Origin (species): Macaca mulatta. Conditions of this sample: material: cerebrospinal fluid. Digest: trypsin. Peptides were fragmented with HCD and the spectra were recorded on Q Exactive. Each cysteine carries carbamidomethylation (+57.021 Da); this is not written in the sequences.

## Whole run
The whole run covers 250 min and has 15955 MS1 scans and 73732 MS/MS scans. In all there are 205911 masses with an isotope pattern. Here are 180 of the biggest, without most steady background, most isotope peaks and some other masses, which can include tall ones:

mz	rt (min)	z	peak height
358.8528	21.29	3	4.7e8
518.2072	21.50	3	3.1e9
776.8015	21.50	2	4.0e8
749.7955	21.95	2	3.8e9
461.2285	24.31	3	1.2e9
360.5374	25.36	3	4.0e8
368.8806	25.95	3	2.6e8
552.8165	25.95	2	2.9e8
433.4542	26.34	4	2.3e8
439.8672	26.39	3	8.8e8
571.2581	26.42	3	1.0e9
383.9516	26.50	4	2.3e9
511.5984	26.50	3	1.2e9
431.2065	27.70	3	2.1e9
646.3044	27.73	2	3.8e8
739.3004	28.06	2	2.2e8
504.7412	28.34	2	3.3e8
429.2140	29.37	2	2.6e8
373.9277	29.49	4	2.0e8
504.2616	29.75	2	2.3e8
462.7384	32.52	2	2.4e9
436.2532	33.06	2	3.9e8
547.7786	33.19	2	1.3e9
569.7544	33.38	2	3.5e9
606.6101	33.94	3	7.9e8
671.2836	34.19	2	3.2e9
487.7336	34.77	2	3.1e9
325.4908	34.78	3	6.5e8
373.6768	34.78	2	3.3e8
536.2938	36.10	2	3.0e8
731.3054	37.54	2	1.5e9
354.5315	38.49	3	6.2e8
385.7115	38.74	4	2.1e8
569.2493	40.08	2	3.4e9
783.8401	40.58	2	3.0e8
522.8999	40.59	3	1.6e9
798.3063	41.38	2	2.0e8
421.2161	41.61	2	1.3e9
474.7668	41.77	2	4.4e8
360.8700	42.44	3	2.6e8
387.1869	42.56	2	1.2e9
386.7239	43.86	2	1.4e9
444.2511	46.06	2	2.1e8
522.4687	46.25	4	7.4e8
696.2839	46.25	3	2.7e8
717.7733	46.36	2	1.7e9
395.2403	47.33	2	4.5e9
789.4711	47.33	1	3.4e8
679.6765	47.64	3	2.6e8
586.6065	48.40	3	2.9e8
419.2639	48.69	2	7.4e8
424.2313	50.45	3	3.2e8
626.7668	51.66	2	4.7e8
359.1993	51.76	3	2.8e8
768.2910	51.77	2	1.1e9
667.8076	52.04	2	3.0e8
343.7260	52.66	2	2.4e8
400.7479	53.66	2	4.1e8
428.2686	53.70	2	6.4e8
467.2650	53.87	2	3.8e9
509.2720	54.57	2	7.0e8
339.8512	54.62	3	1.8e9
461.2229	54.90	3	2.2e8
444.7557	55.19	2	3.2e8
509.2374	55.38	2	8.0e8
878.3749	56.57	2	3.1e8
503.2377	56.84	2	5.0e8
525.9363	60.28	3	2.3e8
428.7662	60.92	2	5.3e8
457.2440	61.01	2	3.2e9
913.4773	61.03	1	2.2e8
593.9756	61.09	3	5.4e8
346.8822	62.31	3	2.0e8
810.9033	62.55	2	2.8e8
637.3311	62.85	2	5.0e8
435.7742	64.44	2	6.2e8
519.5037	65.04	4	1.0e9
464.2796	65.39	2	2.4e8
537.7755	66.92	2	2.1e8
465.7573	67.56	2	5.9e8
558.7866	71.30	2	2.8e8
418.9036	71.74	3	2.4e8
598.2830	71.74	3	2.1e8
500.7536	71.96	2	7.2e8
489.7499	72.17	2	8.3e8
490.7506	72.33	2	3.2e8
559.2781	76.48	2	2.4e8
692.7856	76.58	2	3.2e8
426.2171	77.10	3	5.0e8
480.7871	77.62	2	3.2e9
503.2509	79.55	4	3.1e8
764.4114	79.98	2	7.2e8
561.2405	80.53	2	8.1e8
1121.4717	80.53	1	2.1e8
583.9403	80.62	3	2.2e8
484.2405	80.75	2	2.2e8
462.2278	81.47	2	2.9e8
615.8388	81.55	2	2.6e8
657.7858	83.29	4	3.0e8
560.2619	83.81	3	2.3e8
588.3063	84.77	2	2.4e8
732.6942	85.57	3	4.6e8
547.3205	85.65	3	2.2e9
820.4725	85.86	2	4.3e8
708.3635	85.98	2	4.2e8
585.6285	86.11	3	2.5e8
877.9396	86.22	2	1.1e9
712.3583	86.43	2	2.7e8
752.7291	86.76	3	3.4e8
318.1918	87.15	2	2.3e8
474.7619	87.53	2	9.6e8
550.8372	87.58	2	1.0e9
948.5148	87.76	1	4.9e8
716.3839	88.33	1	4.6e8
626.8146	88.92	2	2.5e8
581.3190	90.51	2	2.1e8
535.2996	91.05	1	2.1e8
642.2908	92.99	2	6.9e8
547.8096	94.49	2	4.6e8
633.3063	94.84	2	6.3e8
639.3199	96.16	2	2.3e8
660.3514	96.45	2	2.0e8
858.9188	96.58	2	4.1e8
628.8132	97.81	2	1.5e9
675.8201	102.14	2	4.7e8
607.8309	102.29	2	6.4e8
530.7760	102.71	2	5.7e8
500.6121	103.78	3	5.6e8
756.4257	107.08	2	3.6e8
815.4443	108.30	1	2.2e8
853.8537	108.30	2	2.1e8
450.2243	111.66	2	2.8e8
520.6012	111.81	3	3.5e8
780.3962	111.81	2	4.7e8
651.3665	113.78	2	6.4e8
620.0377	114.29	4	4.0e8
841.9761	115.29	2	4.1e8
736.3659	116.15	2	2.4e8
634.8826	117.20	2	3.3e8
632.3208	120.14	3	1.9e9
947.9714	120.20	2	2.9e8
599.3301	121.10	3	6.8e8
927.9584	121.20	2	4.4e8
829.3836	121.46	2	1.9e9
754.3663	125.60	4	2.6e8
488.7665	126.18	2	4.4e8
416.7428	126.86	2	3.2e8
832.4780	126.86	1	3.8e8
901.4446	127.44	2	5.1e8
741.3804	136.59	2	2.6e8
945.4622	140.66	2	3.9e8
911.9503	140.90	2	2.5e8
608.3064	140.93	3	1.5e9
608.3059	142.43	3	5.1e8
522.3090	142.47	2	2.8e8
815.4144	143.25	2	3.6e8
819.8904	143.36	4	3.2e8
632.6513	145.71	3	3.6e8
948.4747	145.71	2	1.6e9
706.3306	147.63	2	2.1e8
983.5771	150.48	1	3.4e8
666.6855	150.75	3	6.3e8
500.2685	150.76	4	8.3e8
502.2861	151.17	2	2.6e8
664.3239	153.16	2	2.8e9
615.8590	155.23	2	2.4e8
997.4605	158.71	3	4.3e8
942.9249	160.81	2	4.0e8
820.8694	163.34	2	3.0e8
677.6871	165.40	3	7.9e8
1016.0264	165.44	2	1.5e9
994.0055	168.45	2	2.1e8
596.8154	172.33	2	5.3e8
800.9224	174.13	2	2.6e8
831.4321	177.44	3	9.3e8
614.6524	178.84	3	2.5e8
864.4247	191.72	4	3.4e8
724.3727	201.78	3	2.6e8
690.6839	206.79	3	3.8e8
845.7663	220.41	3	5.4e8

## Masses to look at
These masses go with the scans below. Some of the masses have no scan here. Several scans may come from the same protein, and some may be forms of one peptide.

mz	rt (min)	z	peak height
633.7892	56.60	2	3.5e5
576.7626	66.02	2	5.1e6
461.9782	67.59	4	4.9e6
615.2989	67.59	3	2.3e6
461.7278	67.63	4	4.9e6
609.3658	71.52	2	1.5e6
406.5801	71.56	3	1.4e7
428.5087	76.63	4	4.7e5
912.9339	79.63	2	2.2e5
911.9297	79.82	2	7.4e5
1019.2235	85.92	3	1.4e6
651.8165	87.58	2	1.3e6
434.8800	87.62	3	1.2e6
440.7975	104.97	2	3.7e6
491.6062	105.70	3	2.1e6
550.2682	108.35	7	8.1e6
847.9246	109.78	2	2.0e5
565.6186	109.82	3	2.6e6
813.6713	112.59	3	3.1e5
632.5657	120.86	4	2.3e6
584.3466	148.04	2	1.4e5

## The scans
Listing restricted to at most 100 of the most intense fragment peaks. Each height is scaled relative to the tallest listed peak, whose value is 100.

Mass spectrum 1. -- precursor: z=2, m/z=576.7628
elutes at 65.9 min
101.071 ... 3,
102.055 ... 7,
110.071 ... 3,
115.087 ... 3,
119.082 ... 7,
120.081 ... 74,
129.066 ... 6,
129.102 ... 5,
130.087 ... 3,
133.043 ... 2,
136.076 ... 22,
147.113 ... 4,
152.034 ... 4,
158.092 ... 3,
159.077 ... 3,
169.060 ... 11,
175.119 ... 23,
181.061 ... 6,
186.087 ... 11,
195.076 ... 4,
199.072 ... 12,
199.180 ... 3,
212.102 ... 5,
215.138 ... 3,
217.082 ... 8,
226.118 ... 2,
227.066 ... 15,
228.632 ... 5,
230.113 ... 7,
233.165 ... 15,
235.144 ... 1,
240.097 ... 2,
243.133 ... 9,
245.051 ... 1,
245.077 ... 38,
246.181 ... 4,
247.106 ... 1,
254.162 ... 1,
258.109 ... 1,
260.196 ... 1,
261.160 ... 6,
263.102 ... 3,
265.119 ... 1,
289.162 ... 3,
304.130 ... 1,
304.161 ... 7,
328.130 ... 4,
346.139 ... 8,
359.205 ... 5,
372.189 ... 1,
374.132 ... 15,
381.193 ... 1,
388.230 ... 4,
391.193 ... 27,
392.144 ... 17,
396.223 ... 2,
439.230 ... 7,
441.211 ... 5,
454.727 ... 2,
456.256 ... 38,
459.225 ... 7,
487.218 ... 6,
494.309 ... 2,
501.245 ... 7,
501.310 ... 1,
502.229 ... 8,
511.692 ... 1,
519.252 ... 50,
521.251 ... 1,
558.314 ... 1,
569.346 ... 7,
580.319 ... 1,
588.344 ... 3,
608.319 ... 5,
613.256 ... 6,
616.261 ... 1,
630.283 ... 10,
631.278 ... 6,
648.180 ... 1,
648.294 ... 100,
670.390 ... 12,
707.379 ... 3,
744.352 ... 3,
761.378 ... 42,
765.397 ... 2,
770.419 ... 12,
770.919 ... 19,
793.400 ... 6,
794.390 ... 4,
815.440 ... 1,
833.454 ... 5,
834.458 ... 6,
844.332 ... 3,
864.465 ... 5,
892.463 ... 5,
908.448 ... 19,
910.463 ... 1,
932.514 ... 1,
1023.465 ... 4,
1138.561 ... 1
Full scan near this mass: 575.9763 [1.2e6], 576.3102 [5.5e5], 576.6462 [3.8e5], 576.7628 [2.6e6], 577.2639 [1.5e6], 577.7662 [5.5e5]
Leading candidate: EDFLEQSER
Match confidence: 0.99
Close rivals: -
From: Alpha-2-antiplasmin (EGK_07989, G7NHS7)
Peak labels: [(101.07, "imm(Q)"), (102.06, "a1+"), (120.08, "imm(F)"), (158.09, "y1-NH3+"), (175.12, "y1+"), (215.14, "internal-LE-CO"), (217.08, "a2+"), (227.07, "b2-H2O+"), (230.11, "internal-EQ-CO"), (233.17, "internal-FL-CO"), (240.10, "internal-EQ-H2O"), (243.13, "internal-LE"), (245.08, "b2+"), (258.11, "internal-EQ"), (261.16, "internal-FL"), (263.10, "internal-DF"), (304.16, "y2+"), (372.19, "y6-H2O++"), (374.13, "b3-H2O+"), (381.19, "y6++"), (391.19, "y3+"), (392.14, "b3+"), (454.73, "y7++"), (487.22, "b4-H2O+"), (501.25, "y4-H2O+"), (502.23, "y4-NH3+"), (519.25, "y4+"), (616.26, "b5-H2O+"), (630.28, "y5-H2O+"), (648.29, "y5+"), (744.35, "y6-NH3+"), (761.38, "y6+"), (908.45, "y7+"), (1023.47, "y8+")]
Likely co-fragmented peptide: GQPREPQVYTLPPSR [z=3] - b2+ 186.09, y3+ 359.21, y4+ 456.26, y6+ 670.39, b7+ 793.40, y7+ 833.45, b8+ 892.46, y8+ 932.51

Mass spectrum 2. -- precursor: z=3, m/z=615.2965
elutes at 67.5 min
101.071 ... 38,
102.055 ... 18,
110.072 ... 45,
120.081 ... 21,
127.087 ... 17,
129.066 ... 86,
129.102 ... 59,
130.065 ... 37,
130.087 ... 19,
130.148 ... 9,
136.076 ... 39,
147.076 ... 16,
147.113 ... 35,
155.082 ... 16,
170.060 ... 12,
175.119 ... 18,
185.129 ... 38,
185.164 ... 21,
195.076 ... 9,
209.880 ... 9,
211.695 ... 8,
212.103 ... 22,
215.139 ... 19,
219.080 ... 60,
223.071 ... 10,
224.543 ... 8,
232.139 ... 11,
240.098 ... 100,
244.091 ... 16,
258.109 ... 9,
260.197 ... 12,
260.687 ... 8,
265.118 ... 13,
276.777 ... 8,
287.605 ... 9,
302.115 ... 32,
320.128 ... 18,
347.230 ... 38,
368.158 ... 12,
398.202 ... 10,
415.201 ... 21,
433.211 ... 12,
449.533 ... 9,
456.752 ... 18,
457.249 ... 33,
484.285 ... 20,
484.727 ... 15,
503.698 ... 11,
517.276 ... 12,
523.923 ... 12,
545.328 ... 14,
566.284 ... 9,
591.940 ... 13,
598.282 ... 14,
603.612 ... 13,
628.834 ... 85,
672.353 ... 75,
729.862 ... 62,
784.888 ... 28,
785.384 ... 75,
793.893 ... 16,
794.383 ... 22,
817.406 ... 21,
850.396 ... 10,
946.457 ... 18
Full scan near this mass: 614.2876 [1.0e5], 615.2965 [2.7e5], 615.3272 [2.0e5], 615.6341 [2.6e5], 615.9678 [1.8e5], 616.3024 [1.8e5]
Leading candidate: EQQDSPGDKDFLHSLK
Match confidence: 0.99
Close rivals: -
From: Alpha-2-antiplasmin (EGK_07989, G7NHS7)
Peak labels: [(101.07, "imm(Q)"), (102.06, "a1+"), (110.07, "imm(H)"), (120.08, "imm(F)"), (127.09, "internal-PG-CO"), (129.10, "y1-H2O+"), (130.09, "y1-NH3+"), (147.11, "y1+"), (155.08, "internal-PG"), (240.10, "b2-H2O+"), (244.09, "internal-QD"), (258.11, "b2+"), (260.20, "y2+"), (347.23, "y3+"), (368.16, "b3-H2O+"), (398.20, "internal-PGDK"), (484.29, "y4+"), (628.83, "y11++"), (672.35, "y12++"), (729.86, "y13++"), (784.89, "y14-H2O++"), (785.38, "y14-NH3++"), (793.89, "y14++")]

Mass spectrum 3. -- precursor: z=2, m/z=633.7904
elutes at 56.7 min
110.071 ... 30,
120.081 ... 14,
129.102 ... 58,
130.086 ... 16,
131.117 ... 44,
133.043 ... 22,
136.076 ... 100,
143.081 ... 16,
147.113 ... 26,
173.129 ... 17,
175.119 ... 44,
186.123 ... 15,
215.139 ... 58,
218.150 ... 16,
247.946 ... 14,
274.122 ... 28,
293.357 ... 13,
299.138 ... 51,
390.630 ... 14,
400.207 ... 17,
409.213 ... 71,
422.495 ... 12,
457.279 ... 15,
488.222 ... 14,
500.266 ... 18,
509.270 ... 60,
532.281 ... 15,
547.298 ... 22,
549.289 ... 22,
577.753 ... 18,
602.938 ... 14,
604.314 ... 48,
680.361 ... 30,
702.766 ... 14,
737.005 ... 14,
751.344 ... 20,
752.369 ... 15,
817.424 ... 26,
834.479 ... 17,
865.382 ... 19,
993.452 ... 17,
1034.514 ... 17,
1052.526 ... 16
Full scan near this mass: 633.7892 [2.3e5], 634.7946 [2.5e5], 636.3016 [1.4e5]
Leading candidate: LCQNM(ox)GPGAFR
Match confidence: 0.99
Close rivals: -
From: Alpha-2-antiplasmin (EGK_07989, G7NHS7)
Peak labels: [(120.08, "imm(F)"), (133.04, "imm(C(cam))"), (175.12, "y1+"), (274.12, "b2+"), (547.30, "y5+"), (604.31, "y6+"), (751.34, "y7+"), (865.38, "y8+"), (993.45, "y9+")]

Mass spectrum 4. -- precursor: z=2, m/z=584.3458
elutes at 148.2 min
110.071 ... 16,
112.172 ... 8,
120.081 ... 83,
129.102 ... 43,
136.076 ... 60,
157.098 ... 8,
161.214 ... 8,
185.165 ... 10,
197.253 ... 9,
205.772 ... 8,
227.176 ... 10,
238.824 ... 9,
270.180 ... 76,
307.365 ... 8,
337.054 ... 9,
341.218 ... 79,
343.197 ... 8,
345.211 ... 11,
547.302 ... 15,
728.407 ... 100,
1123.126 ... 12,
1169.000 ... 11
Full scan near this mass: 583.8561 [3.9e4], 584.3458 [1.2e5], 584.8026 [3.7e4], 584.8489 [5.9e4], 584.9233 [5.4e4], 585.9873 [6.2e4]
Leading candidate: (carb)-LLAVPAANTVR
Match confidence: 0.40
Close rivals: -
From: Fibroblast growth factor receptor (FGFR3, F7FZS3), if the peptide is right
Peak labels: [(129.10, "a1+"), (157.10, "b1+"), (270.18, "b2+"), (341.22, "b3+"), (728.41, "y7+")]

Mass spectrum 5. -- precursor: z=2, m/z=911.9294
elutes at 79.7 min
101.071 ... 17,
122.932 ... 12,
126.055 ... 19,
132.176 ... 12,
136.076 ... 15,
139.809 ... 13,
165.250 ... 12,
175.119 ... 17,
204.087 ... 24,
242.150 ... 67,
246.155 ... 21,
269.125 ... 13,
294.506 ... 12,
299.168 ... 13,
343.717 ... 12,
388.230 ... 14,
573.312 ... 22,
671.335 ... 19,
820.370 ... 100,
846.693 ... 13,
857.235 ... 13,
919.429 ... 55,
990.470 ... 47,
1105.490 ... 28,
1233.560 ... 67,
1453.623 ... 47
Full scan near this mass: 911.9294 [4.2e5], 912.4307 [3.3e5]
Leading candidate: GALQGYQDAVCSGQAAAR
Match confidence: 0.99
Close rivals: -
From: ATP-binding cassette sub-family A member 2 (ABCA2, I2CWL7)
Peak labels: [(101.07, "a2+"), (136.08, "imm(Y)"), (175.12, "y1+"), (242.15, "b3+"), (246.16, "y2+"), (299.17, "internal-LQG"), (388.23, "y4+"), (573.31, "y6+"), (820.37, "y8+"), (919.43, "y9+"), (990.47, "y10+"), (1105.49, "y11+"), (1233.56, "y12+"), (1453.62, "y14+")]

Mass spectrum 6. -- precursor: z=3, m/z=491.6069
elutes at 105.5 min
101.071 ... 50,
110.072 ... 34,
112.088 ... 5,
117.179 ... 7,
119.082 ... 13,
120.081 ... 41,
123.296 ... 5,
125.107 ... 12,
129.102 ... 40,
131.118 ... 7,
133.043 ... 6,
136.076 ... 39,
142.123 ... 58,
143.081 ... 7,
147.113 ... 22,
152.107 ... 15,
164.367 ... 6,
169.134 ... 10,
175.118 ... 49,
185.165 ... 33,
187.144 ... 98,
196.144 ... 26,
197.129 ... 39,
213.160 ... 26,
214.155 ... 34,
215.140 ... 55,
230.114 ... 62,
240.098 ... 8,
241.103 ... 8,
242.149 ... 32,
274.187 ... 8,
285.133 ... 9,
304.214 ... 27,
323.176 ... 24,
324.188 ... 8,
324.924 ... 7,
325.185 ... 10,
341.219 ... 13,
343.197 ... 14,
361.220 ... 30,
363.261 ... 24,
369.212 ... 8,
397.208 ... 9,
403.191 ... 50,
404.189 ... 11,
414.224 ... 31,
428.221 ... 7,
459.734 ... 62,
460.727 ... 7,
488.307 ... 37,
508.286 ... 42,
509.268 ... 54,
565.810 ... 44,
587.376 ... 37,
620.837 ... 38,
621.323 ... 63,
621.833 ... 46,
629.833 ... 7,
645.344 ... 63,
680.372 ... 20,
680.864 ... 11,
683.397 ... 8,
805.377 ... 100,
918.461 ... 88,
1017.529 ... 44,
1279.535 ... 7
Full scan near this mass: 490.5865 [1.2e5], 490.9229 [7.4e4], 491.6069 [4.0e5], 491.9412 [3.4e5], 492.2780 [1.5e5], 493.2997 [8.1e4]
Leading candidate: LTQLVLCHFSVR
Match confidence: 0.99
Close rivals: -
From: Fibroblast growth factor receptor (FGFR3, F7FZS3)
Peak labels: [(101.07, "imm(Q)"), (110.07, "imm(H)"), (112.09, "imm(R-NH3)"), (120.08, "imm(F)"), (133.04, "imm(C(cam))"), (175.12, "y1+"), (185.17, "internal-LV-CO"), (187.14, "a2+"), (197.13, "b2-H2O+"), (213.16, "internal-LV"), (214.16, "internal-QL-CO"), (215.14, "b2+"), (230.11, "internal-TQ"), (242.15, "internal-QL"), (274.19, "y2+"), (285.13, "internal-HF"), (323.18, "y5++"), (325.19, "b3-H2O+"), (341.22, "internal-QLV"), (343.20, "b3+"), (361.22, "y3+"), (403.19, "y6++"), (459.73, "y7++"), (508.29, "y4+"), (509.27, "y8++"), (565.81, "y9++"), (620.84, "y10-H2O++"), (621.32, "y10-NH3++"), (629.83, "y10++"), (645.34, "y5+"), (805.38, "y6+"), (918.46, "y7+"), (1017.53, "y8+")]

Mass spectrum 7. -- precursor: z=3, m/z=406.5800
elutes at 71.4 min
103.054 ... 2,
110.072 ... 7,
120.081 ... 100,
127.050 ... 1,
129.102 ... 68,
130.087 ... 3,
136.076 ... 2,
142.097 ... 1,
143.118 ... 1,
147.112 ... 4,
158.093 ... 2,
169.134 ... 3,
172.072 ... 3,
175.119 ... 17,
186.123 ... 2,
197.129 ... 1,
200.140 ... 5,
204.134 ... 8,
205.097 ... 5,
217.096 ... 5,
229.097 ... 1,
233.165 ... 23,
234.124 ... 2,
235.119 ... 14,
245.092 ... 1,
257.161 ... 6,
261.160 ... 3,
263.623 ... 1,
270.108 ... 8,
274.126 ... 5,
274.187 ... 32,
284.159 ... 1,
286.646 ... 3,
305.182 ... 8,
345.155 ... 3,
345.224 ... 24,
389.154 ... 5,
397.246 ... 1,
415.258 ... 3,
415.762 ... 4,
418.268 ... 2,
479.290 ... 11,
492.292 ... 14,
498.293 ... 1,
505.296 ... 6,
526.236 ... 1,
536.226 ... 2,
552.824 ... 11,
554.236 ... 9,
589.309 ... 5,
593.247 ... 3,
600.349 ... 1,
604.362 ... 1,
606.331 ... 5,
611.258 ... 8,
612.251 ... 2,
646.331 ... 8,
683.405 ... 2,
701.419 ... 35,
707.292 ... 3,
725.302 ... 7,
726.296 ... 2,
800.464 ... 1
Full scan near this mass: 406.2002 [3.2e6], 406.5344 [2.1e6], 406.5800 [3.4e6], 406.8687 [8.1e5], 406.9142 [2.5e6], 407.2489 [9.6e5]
Leading candidate: LFGAKPVSLTGK
Match confidence: 0.99
Close rivals: -
From: Alpha-2-antiplasmin (EGK_07989, G7NHS7)
Peak labels: [(120.08, "imm(F)"), (129.10, "y1-H2O+"), (130.09, "y1-NH3+"), (147.11, "y1+"), (169.13, "internal-PV-CO"), (186.12, "y2-H2O+"), (197.13, "internal-PV"), (200.14, "internal-AK"), (204.13, "y2+"), (205.10, "internal-FG"), (233.17, "a2+"), (257.16, "internal-GAK"), (261.16, "b2+"), (284.16, "internal-PVS"), (305.18, "y3+"), (397.25, "internal-PVSL"), (415.26, "y8++"), (415.76, "y8++ isotope"), (418.27, "y4+"), (479.29, "y10++"), (498.29, "internal-PVSLT"), (505.30, "y5+"), (552.82, "y11++"), (604.36, "y6+"), (683.41, "y7-H2O+"), (701.42, "y7+"), (800.46, "b8+")]
Likely co-fragmented peptide: HPGDFGNFAVR [z=3] - y1+ 175.12, b2+ 235.12, y2+ 274.19, y3+ 345.22, y4+ 492.29, b5+ 554.24, y5+ 606.33, b6+ 611.26, b7+ 725.30

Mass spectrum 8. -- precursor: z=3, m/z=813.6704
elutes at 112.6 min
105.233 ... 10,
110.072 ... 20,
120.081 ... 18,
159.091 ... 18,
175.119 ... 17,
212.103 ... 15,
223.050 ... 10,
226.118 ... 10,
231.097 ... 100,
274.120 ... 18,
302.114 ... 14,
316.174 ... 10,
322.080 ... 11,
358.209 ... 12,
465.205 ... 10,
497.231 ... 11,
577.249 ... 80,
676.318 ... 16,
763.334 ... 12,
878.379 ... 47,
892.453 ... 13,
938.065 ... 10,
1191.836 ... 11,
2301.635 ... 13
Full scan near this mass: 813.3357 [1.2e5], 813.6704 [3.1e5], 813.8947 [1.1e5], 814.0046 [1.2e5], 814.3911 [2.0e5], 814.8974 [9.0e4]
Leading candidate: DWDSPYSHDLDASADSVGNACR selected as M+1
Match confidence: 0.60
Close rivals: -
From: 5'-3' exonuclease PLD3 (PLD3, F6W2K4), if the peptide is right
Peak labels: [(110.07, "imm(H)"), (159.09, "imm(W)"), (175.12, "y1+"), (274.12, "a2+"), (302.11, "b2+"), (577.25, "y5+"), (676.32, "y6+"), (878.38, "y8+")]

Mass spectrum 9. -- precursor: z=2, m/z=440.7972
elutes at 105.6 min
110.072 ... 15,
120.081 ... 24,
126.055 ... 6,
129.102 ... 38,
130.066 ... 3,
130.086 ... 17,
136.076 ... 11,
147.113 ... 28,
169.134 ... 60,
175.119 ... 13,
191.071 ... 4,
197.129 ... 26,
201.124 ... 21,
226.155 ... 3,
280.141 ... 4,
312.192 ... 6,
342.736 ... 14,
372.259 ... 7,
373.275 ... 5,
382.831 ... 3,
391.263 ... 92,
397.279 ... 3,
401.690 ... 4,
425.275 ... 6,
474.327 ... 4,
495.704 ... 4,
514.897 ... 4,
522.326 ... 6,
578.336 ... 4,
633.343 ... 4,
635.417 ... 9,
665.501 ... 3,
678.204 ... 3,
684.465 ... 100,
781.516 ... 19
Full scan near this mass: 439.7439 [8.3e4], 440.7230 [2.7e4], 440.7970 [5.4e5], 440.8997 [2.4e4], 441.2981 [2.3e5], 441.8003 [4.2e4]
Leading candidate: VPPLTLLK
Match confidence: 0.95
Close rivals: -
From: Alpha-2-antiplasmin (EGK_07989, G7NHS7)
Peak labels: [(129.10, "y1-H2O+"), (130.09, "y1-NH3+"), (147.11, "y1+"), (169.13, "a2+"), (197.13, "b2+"), (312.19, "internal-PLT"), (342.74, "y6++"), (391.26, "y7++"), (425.28, "internal-PLTL"), (474.33, "y4+"), (522.33, "internal-PPLTL"), (635.42, "internal-PPLTLL"), (684.47, "y6+"), (781.52, "y7+")]

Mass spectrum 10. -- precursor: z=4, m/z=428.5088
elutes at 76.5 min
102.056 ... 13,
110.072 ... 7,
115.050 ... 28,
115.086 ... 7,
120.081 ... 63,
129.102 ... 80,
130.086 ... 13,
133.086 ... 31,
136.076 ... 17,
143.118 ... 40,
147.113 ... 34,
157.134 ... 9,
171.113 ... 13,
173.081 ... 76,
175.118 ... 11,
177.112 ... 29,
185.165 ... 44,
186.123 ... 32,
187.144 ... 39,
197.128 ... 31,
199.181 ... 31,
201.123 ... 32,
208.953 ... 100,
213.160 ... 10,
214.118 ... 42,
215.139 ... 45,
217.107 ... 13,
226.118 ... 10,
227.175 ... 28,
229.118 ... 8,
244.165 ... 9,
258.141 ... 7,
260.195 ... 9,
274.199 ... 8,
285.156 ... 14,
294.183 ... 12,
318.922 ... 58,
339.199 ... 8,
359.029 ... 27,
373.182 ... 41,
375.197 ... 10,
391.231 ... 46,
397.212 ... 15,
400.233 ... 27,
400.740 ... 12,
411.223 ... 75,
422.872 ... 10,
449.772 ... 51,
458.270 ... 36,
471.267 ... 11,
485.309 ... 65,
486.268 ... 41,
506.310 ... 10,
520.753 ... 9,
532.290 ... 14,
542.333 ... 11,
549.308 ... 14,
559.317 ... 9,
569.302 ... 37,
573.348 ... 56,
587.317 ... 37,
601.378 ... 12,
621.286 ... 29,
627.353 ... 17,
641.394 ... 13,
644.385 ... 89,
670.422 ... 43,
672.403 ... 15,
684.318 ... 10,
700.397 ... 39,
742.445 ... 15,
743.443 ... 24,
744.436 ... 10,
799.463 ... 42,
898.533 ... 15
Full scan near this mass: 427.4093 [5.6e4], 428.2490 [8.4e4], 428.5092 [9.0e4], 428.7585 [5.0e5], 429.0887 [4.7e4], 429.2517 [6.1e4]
Leading candidate: RESLTLIVEGKPQIK
Match confidence: 0.99
Close rivals: -
From: CD166 antigen (ALCAM, F7E9U2)
Peak labels: [(102.06, "imm(E)"), (129.10, "y1-H2O+"), (130.09, "y1-NH3+"), (147.11, "y1+"), (260.20, "y2+"), (285.16, "b5-H2O++"), (339.20, "internal-PQI"), (373.18, "b3+"), (391.23, "y7-H2O++"), (400.23, "y7++"), (449.77, "y8++"), (458.27, "a4+"), (485.31, "y4+"), (486.27, "b4+"), (506.31, "y9++"), (559.32, "a5+"), (569.30, "b5-H2O+"), (587.32, "b5+"), (670.42, "y6+"), (672.40, "a6+"), (700.40, "b6+"), (799.46, "y7+"), (898.53, "y8+")]

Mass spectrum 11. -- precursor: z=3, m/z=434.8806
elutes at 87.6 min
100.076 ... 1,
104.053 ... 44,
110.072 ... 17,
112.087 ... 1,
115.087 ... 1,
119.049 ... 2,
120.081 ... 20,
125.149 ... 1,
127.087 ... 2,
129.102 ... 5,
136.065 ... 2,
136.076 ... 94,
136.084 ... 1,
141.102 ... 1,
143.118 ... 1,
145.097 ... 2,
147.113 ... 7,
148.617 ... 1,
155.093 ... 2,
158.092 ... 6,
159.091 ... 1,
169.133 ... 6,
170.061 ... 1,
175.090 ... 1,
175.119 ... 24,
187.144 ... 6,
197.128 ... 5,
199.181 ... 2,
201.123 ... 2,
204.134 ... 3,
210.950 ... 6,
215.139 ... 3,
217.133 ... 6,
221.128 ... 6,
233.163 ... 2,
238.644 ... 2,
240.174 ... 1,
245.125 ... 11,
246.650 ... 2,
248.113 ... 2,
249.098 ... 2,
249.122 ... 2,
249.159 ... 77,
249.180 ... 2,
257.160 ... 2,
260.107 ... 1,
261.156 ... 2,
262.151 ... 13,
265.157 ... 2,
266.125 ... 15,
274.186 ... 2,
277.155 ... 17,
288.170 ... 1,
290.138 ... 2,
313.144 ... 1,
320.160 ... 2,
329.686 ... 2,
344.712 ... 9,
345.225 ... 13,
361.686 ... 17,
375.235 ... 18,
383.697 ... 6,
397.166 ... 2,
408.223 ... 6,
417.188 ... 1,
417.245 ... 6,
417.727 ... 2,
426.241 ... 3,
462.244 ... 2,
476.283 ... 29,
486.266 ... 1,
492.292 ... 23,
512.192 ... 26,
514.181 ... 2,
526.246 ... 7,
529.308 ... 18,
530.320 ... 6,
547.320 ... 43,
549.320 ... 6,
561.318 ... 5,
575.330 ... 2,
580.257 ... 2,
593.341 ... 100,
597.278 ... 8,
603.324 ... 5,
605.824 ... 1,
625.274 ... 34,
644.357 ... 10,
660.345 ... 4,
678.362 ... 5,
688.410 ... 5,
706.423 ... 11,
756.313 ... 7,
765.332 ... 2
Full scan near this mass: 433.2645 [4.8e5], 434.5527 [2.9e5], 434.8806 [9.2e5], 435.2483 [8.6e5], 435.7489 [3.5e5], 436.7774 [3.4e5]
Leading candidate: HQMDLMATLSR
Match confidence: 0.99
Close rivals: -
From: Alpha-2-antiplasmin (EGK_07989, G7NHS7)
Peak labels: [(104.05, "imm(M)"), (110.07, "imm(H)"), (112.09, "imm(R-NH3)"), (158.09, "y1-NH3+"), (175.12, "y1+"), (238.64, "y4++"), (245.13, "y2-NH3+"), (248.11, "b2-H2O+"), (249.10, "b2-NH3+"), (262.15, "y2+"), (265.16, "y5-H2O++"), (266.13, "b2+"), (313.14, "b5++"), (375.24, "y3+"), (397.17, "b3+"), (476.28, "y4+"), (512.19, "b4+"), (529.31, "y5-H2O+"), (547.32, "y5+"), (597.28, "a5+"), (625.27, "b5+"), (660.35, "y6-H2O+"), (678.36, "y6+"), (756.31, "b6+")]

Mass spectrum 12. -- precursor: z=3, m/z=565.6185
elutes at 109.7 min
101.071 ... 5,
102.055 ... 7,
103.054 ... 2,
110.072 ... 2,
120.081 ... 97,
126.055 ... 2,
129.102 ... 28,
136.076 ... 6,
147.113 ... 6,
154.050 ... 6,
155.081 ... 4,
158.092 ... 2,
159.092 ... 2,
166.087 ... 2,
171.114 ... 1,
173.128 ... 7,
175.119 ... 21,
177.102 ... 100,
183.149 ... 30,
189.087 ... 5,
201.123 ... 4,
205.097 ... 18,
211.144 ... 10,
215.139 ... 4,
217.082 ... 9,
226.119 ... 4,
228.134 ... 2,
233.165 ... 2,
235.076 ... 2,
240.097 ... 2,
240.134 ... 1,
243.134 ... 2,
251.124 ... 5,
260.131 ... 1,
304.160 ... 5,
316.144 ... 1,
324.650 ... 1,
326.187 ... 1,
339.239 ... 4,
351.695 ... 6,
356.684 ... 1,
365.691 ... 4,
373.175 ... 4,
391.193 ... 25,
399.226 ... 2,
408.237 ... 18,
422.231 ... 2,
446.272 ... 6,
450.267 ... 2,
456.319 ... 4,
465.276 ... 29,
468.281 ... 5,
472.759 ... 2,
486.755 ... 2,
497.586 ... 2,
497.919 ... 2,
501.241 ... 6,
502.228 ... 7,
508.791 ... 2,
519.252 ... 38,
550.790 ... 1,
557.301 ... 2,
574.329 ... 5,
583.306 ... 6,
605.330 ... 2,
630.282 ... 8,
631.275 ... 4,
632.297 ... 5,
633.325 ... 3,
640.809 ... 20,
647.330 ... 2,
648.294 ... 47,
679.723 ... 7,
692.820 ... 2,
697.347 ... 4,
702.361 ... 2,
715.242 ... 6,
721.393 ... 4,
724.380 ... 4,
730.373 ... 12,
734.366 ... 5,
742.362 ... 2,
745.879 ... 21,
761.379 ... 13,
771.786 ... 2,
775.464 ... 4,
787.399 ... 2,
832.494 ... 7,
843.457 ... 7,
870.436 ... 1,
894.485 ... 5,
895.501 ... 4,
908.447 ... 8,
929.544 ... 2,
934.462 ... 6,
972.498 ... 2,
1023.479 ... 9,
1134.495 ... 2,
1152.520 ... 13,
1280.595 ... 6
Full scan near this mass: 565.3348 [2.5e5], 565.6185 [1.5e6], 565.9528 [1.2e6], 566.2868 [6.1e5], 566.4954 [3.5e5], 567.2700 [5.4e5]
Against scan 1, this peptide measures about 542.32 Da heavier. The peaks in common include that scan's y1+, y2+, y3+, y4+, y5+, y6+, y7+ and y8+. Moved by the same mass: that scan's b2+ to 787.40 (b7+ here), b3+ to 934.46 (b8+ here).
Leading candidate: GFPIKEDFLEQSER
Match confidence: 0.99
Close rivals: -
From: Alpha-2-antiplasmin (EGK_07989, G7NHS7)
Peak labels: [(101.07, "imm(Q)"), (102.06, "imm(E)"), (120.08, "imm(F)"), (158.09, "y1-NH3+"), (175.12, "y1+"), (177.10, "a2+"), (183.15, "internal-PI-CO"), (189.09, "internal-SE-CO"), (205.10, "b2+"), (211.14, "internal-PI"), (215.14, "internal-LE-CO"), (217.08, "internal-SE"), (243.13, "internal-LE"), (251.12, "y4-H2O++"), (260.13, "y4++"), (304.16, "y2+"), (324.65, "y5++"), (339.24, "internal-PIK"), (373.18, "internal-KED"), (391.19, "y3+"), (468.28, "internal-PIKE"), (497.59, "y12+++"), (497.92, "y12+++ isotope"), (501.24, "y4-H2O+"), (502.23, "y4-NH3+"), (519.25, "y4+"), (583.31, "internal-PIKED"), (630.28, "y5-H2O+"), (632.30, "y10-NH3++"), (640.81, "y10++"), (648.29, "y5+"), (697.35, "y11++"), (730.37, "internal-PIKEDF"), (745.88, "y12++"), (761.38, "y6+"), (787.40, "b7+"), (908.45, "y7+"), (934.46, "b8+"), (1023.48, "y8+"), (1152.52, "y9+")]

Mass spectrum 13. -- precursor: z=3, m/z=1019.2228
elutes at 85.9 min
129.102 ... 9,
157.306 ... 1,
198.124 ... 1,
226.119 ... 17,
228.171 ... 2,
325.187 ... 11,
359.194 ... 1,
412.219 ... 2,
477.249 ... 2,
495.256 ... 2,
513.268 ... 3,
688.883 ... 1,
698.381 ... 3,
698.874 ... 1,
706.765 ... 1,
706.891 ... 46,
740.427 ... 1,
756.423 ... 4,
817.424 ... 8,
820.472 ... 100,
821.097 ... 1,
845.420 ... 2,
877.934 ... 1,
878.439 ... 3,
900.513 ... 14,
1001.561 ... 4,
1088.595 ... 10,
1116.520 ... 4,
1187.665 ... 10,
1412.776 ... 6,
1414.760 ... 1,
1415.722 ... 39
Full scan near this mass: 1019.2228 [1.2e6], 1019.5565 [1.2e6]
Leading candidate: unidentified

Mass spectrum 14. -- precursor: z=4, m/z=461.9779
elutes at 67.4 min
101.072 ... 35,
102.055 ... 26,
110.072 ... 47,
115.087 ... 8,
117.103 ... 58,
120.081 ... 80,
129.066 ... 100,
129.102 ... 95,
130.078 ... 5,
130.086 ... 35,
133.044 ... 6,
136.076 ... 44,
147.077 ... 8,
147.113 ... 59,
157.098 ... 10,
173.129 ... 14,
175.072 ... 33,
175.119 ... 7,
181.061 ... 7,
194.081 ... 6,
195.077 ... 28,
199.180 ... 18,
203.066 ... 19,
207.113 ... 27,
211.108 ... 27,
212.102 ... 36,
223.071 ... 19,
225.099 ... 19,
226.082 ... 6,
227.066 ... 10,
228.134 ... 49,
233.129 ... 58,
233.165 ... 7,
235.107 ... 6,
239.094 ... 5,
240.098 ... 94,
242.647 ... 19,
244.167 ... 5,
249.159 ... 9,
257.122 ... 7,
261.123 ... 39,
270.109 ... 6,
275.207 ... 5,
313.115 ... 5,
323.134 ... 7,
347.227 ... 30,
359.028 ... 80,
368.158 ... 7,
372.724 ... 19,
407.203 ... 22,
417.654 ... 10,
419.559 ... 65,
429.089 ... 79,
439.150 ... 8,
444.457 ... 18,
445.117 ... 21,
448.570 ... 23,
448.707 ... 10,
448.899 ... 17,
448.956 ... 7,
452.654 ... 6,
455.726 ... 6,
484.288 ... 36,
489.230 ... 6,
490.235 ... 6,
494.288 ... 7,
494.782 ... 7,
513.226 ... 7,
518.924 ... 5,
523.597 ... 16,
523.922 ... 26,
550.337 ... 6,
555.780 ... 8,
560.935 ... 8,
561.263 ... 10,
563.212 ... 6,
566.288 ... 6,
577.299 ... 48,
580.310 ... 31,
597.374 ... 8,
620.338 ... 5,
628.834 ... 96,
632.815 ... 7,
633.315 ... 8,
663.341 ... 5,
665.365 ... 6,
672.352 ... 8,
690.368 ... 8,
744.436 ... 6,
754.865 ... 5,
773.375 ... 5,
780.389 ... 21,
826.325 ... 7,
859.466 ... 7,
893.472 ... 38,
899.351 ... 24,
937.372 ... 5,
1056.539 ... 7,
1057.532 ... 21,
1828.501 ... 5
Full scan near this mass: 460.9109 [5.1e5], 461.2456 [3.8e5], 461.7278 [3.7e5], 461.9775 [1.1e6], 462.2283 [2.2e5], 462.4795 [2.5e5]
Leading candidate: EQQDSPGDKDFLHSLK selected as M+1
Match confidence: 0.99
Close rivals: -
From: Alpha-2-antiplasmin (EGK_07989, G7NHS7)
Peak labels: [(101.07, "imm(Q)"), (102.06, "a1+"), (110.07, "imm(H)"), (120.08, "imm(F)"), (129.10, "y1-H2O+"), (130.09, "y1-NH3+"), (147.11, "y1+"), (240.10, "b2-H2O+"), (242.65, "y4++"), (270.11, "internal-PGD"), (347.23, "y3+"), (368.16, "b3-H2O+"), (372.72, "y6++"), (419.56, "y11+++"), (448.57, "y12+++"), (484.29, "y4+"), (494.29, "y8++"), (513.23, "internal-PGDKD"), (580.31, "y10++"), (597.37, "y5+"), (628.83, "y11++"), (663.34, "y12-H2O++"), (672.35, "y12++"), (744.44, "y6+"), (859.47, "y7+")]

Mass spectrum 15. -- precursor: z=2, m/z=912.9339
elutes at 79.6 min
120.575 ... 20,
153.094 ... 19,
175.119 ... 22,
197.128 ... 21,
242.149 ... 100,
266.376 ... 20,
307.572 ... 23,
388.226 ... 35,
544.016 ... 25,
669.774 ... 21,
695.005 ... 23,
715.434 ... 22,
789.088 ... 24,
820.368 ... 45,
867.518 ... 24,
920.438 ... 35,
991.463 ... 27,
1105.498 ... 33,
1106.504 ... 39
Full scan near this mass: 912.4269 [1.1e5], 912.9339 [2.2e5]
Leading candidate: GALQGYQDAVCSGQAAAR selected as M+2
Match confidence: 0.90
Close rivals: -
From: ATP-binding cassette sub-family A member 2 (ABCA2, I2CWL7)
Peak labels: [(175.12, "y1+"), (242.15, "b3+"), (388.23, "y4+"), (820.37, "y8+"), (1105.50, "y11+"), (1106.50, "y11+ isotope")]

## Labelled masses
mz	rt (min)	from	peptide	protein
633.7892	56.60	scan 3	LCQNM(ox)GPGAFR	Alpha-2-antiplasmin (G7NHS7)
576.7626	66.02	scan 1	EDFLEQSER	Alpha-2-antiplasmin (G7NHS7)
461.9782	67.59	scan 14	EQQDSPGDKDFLHSLK selected as M+1	Alpha-2-antiplasmin (G7NHS7)
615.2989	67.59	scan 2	EQQDSPGDKDFLHSLK	Alpha-2-antiplasmin (G7NHS7)
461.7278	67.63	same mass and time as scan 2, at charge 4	EQQDSPGDKDFLHSLK	Alpha-2-antiplasmin (G7NHS7)
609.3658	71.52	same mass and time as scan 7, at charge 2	LFGAKPVSLTGK	Alpha-2-antiplasmin (G7NHS7)
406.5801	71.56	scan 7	LFGAKPVSLTGK	Alpha-2-antiplasmin (G7NHS7)
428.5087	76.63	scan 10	RESLTLIVEGKPQIK	ALCAM
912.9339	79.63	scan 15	GALQGYQDAVCSGQAAAR selected as M+2	ABCA2
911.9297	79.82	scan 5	GALQGYQDAVCSGQAAAR	ABCA2
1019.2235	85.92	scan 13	unknown	-
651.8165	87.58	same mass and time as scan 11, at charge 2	HQMDLMATLSR	Alpha-2-antiplasmin (G7NHS7)
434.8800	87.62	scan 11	HQMDLMATLSR	Alpha-2-antiplasmin (G7NHS7)
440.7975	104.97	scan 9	VPPLTLLK	Alpha-2-antiplasmin (G7NHS7)
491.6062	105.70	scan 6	LTQLVLCHFSVR	FGFR3
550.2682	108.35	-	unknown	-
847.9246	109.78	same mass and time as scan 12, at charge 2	GFPIKEDFLEQSER	Alpha-2-antiplasmin (G7NHS7)
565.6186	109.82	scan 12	GFPIKEDFLEQSER	Alpha-2-antiplasmin (G7NHS7)
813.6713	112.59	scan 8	DWDSPYSHDLDASADSVGNACR selected as M+1 (uncertain)	PLD3, if the peptide is right
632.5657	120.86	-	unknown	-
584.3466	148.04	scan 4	(carb)-LLAVPAANTVR (only a guess)	FGFR3, if the peptide is right

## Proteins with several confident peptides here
- Scans 1, 2, 3, 7, 9, 11, 12 and 14: 7 peptides of Alpha-2-antiplasmin (EGK_07989, G7NHS7). These scans cover residues 44-51, 151-161, 171-196, 343-353 and 446-461 of its 491 residues.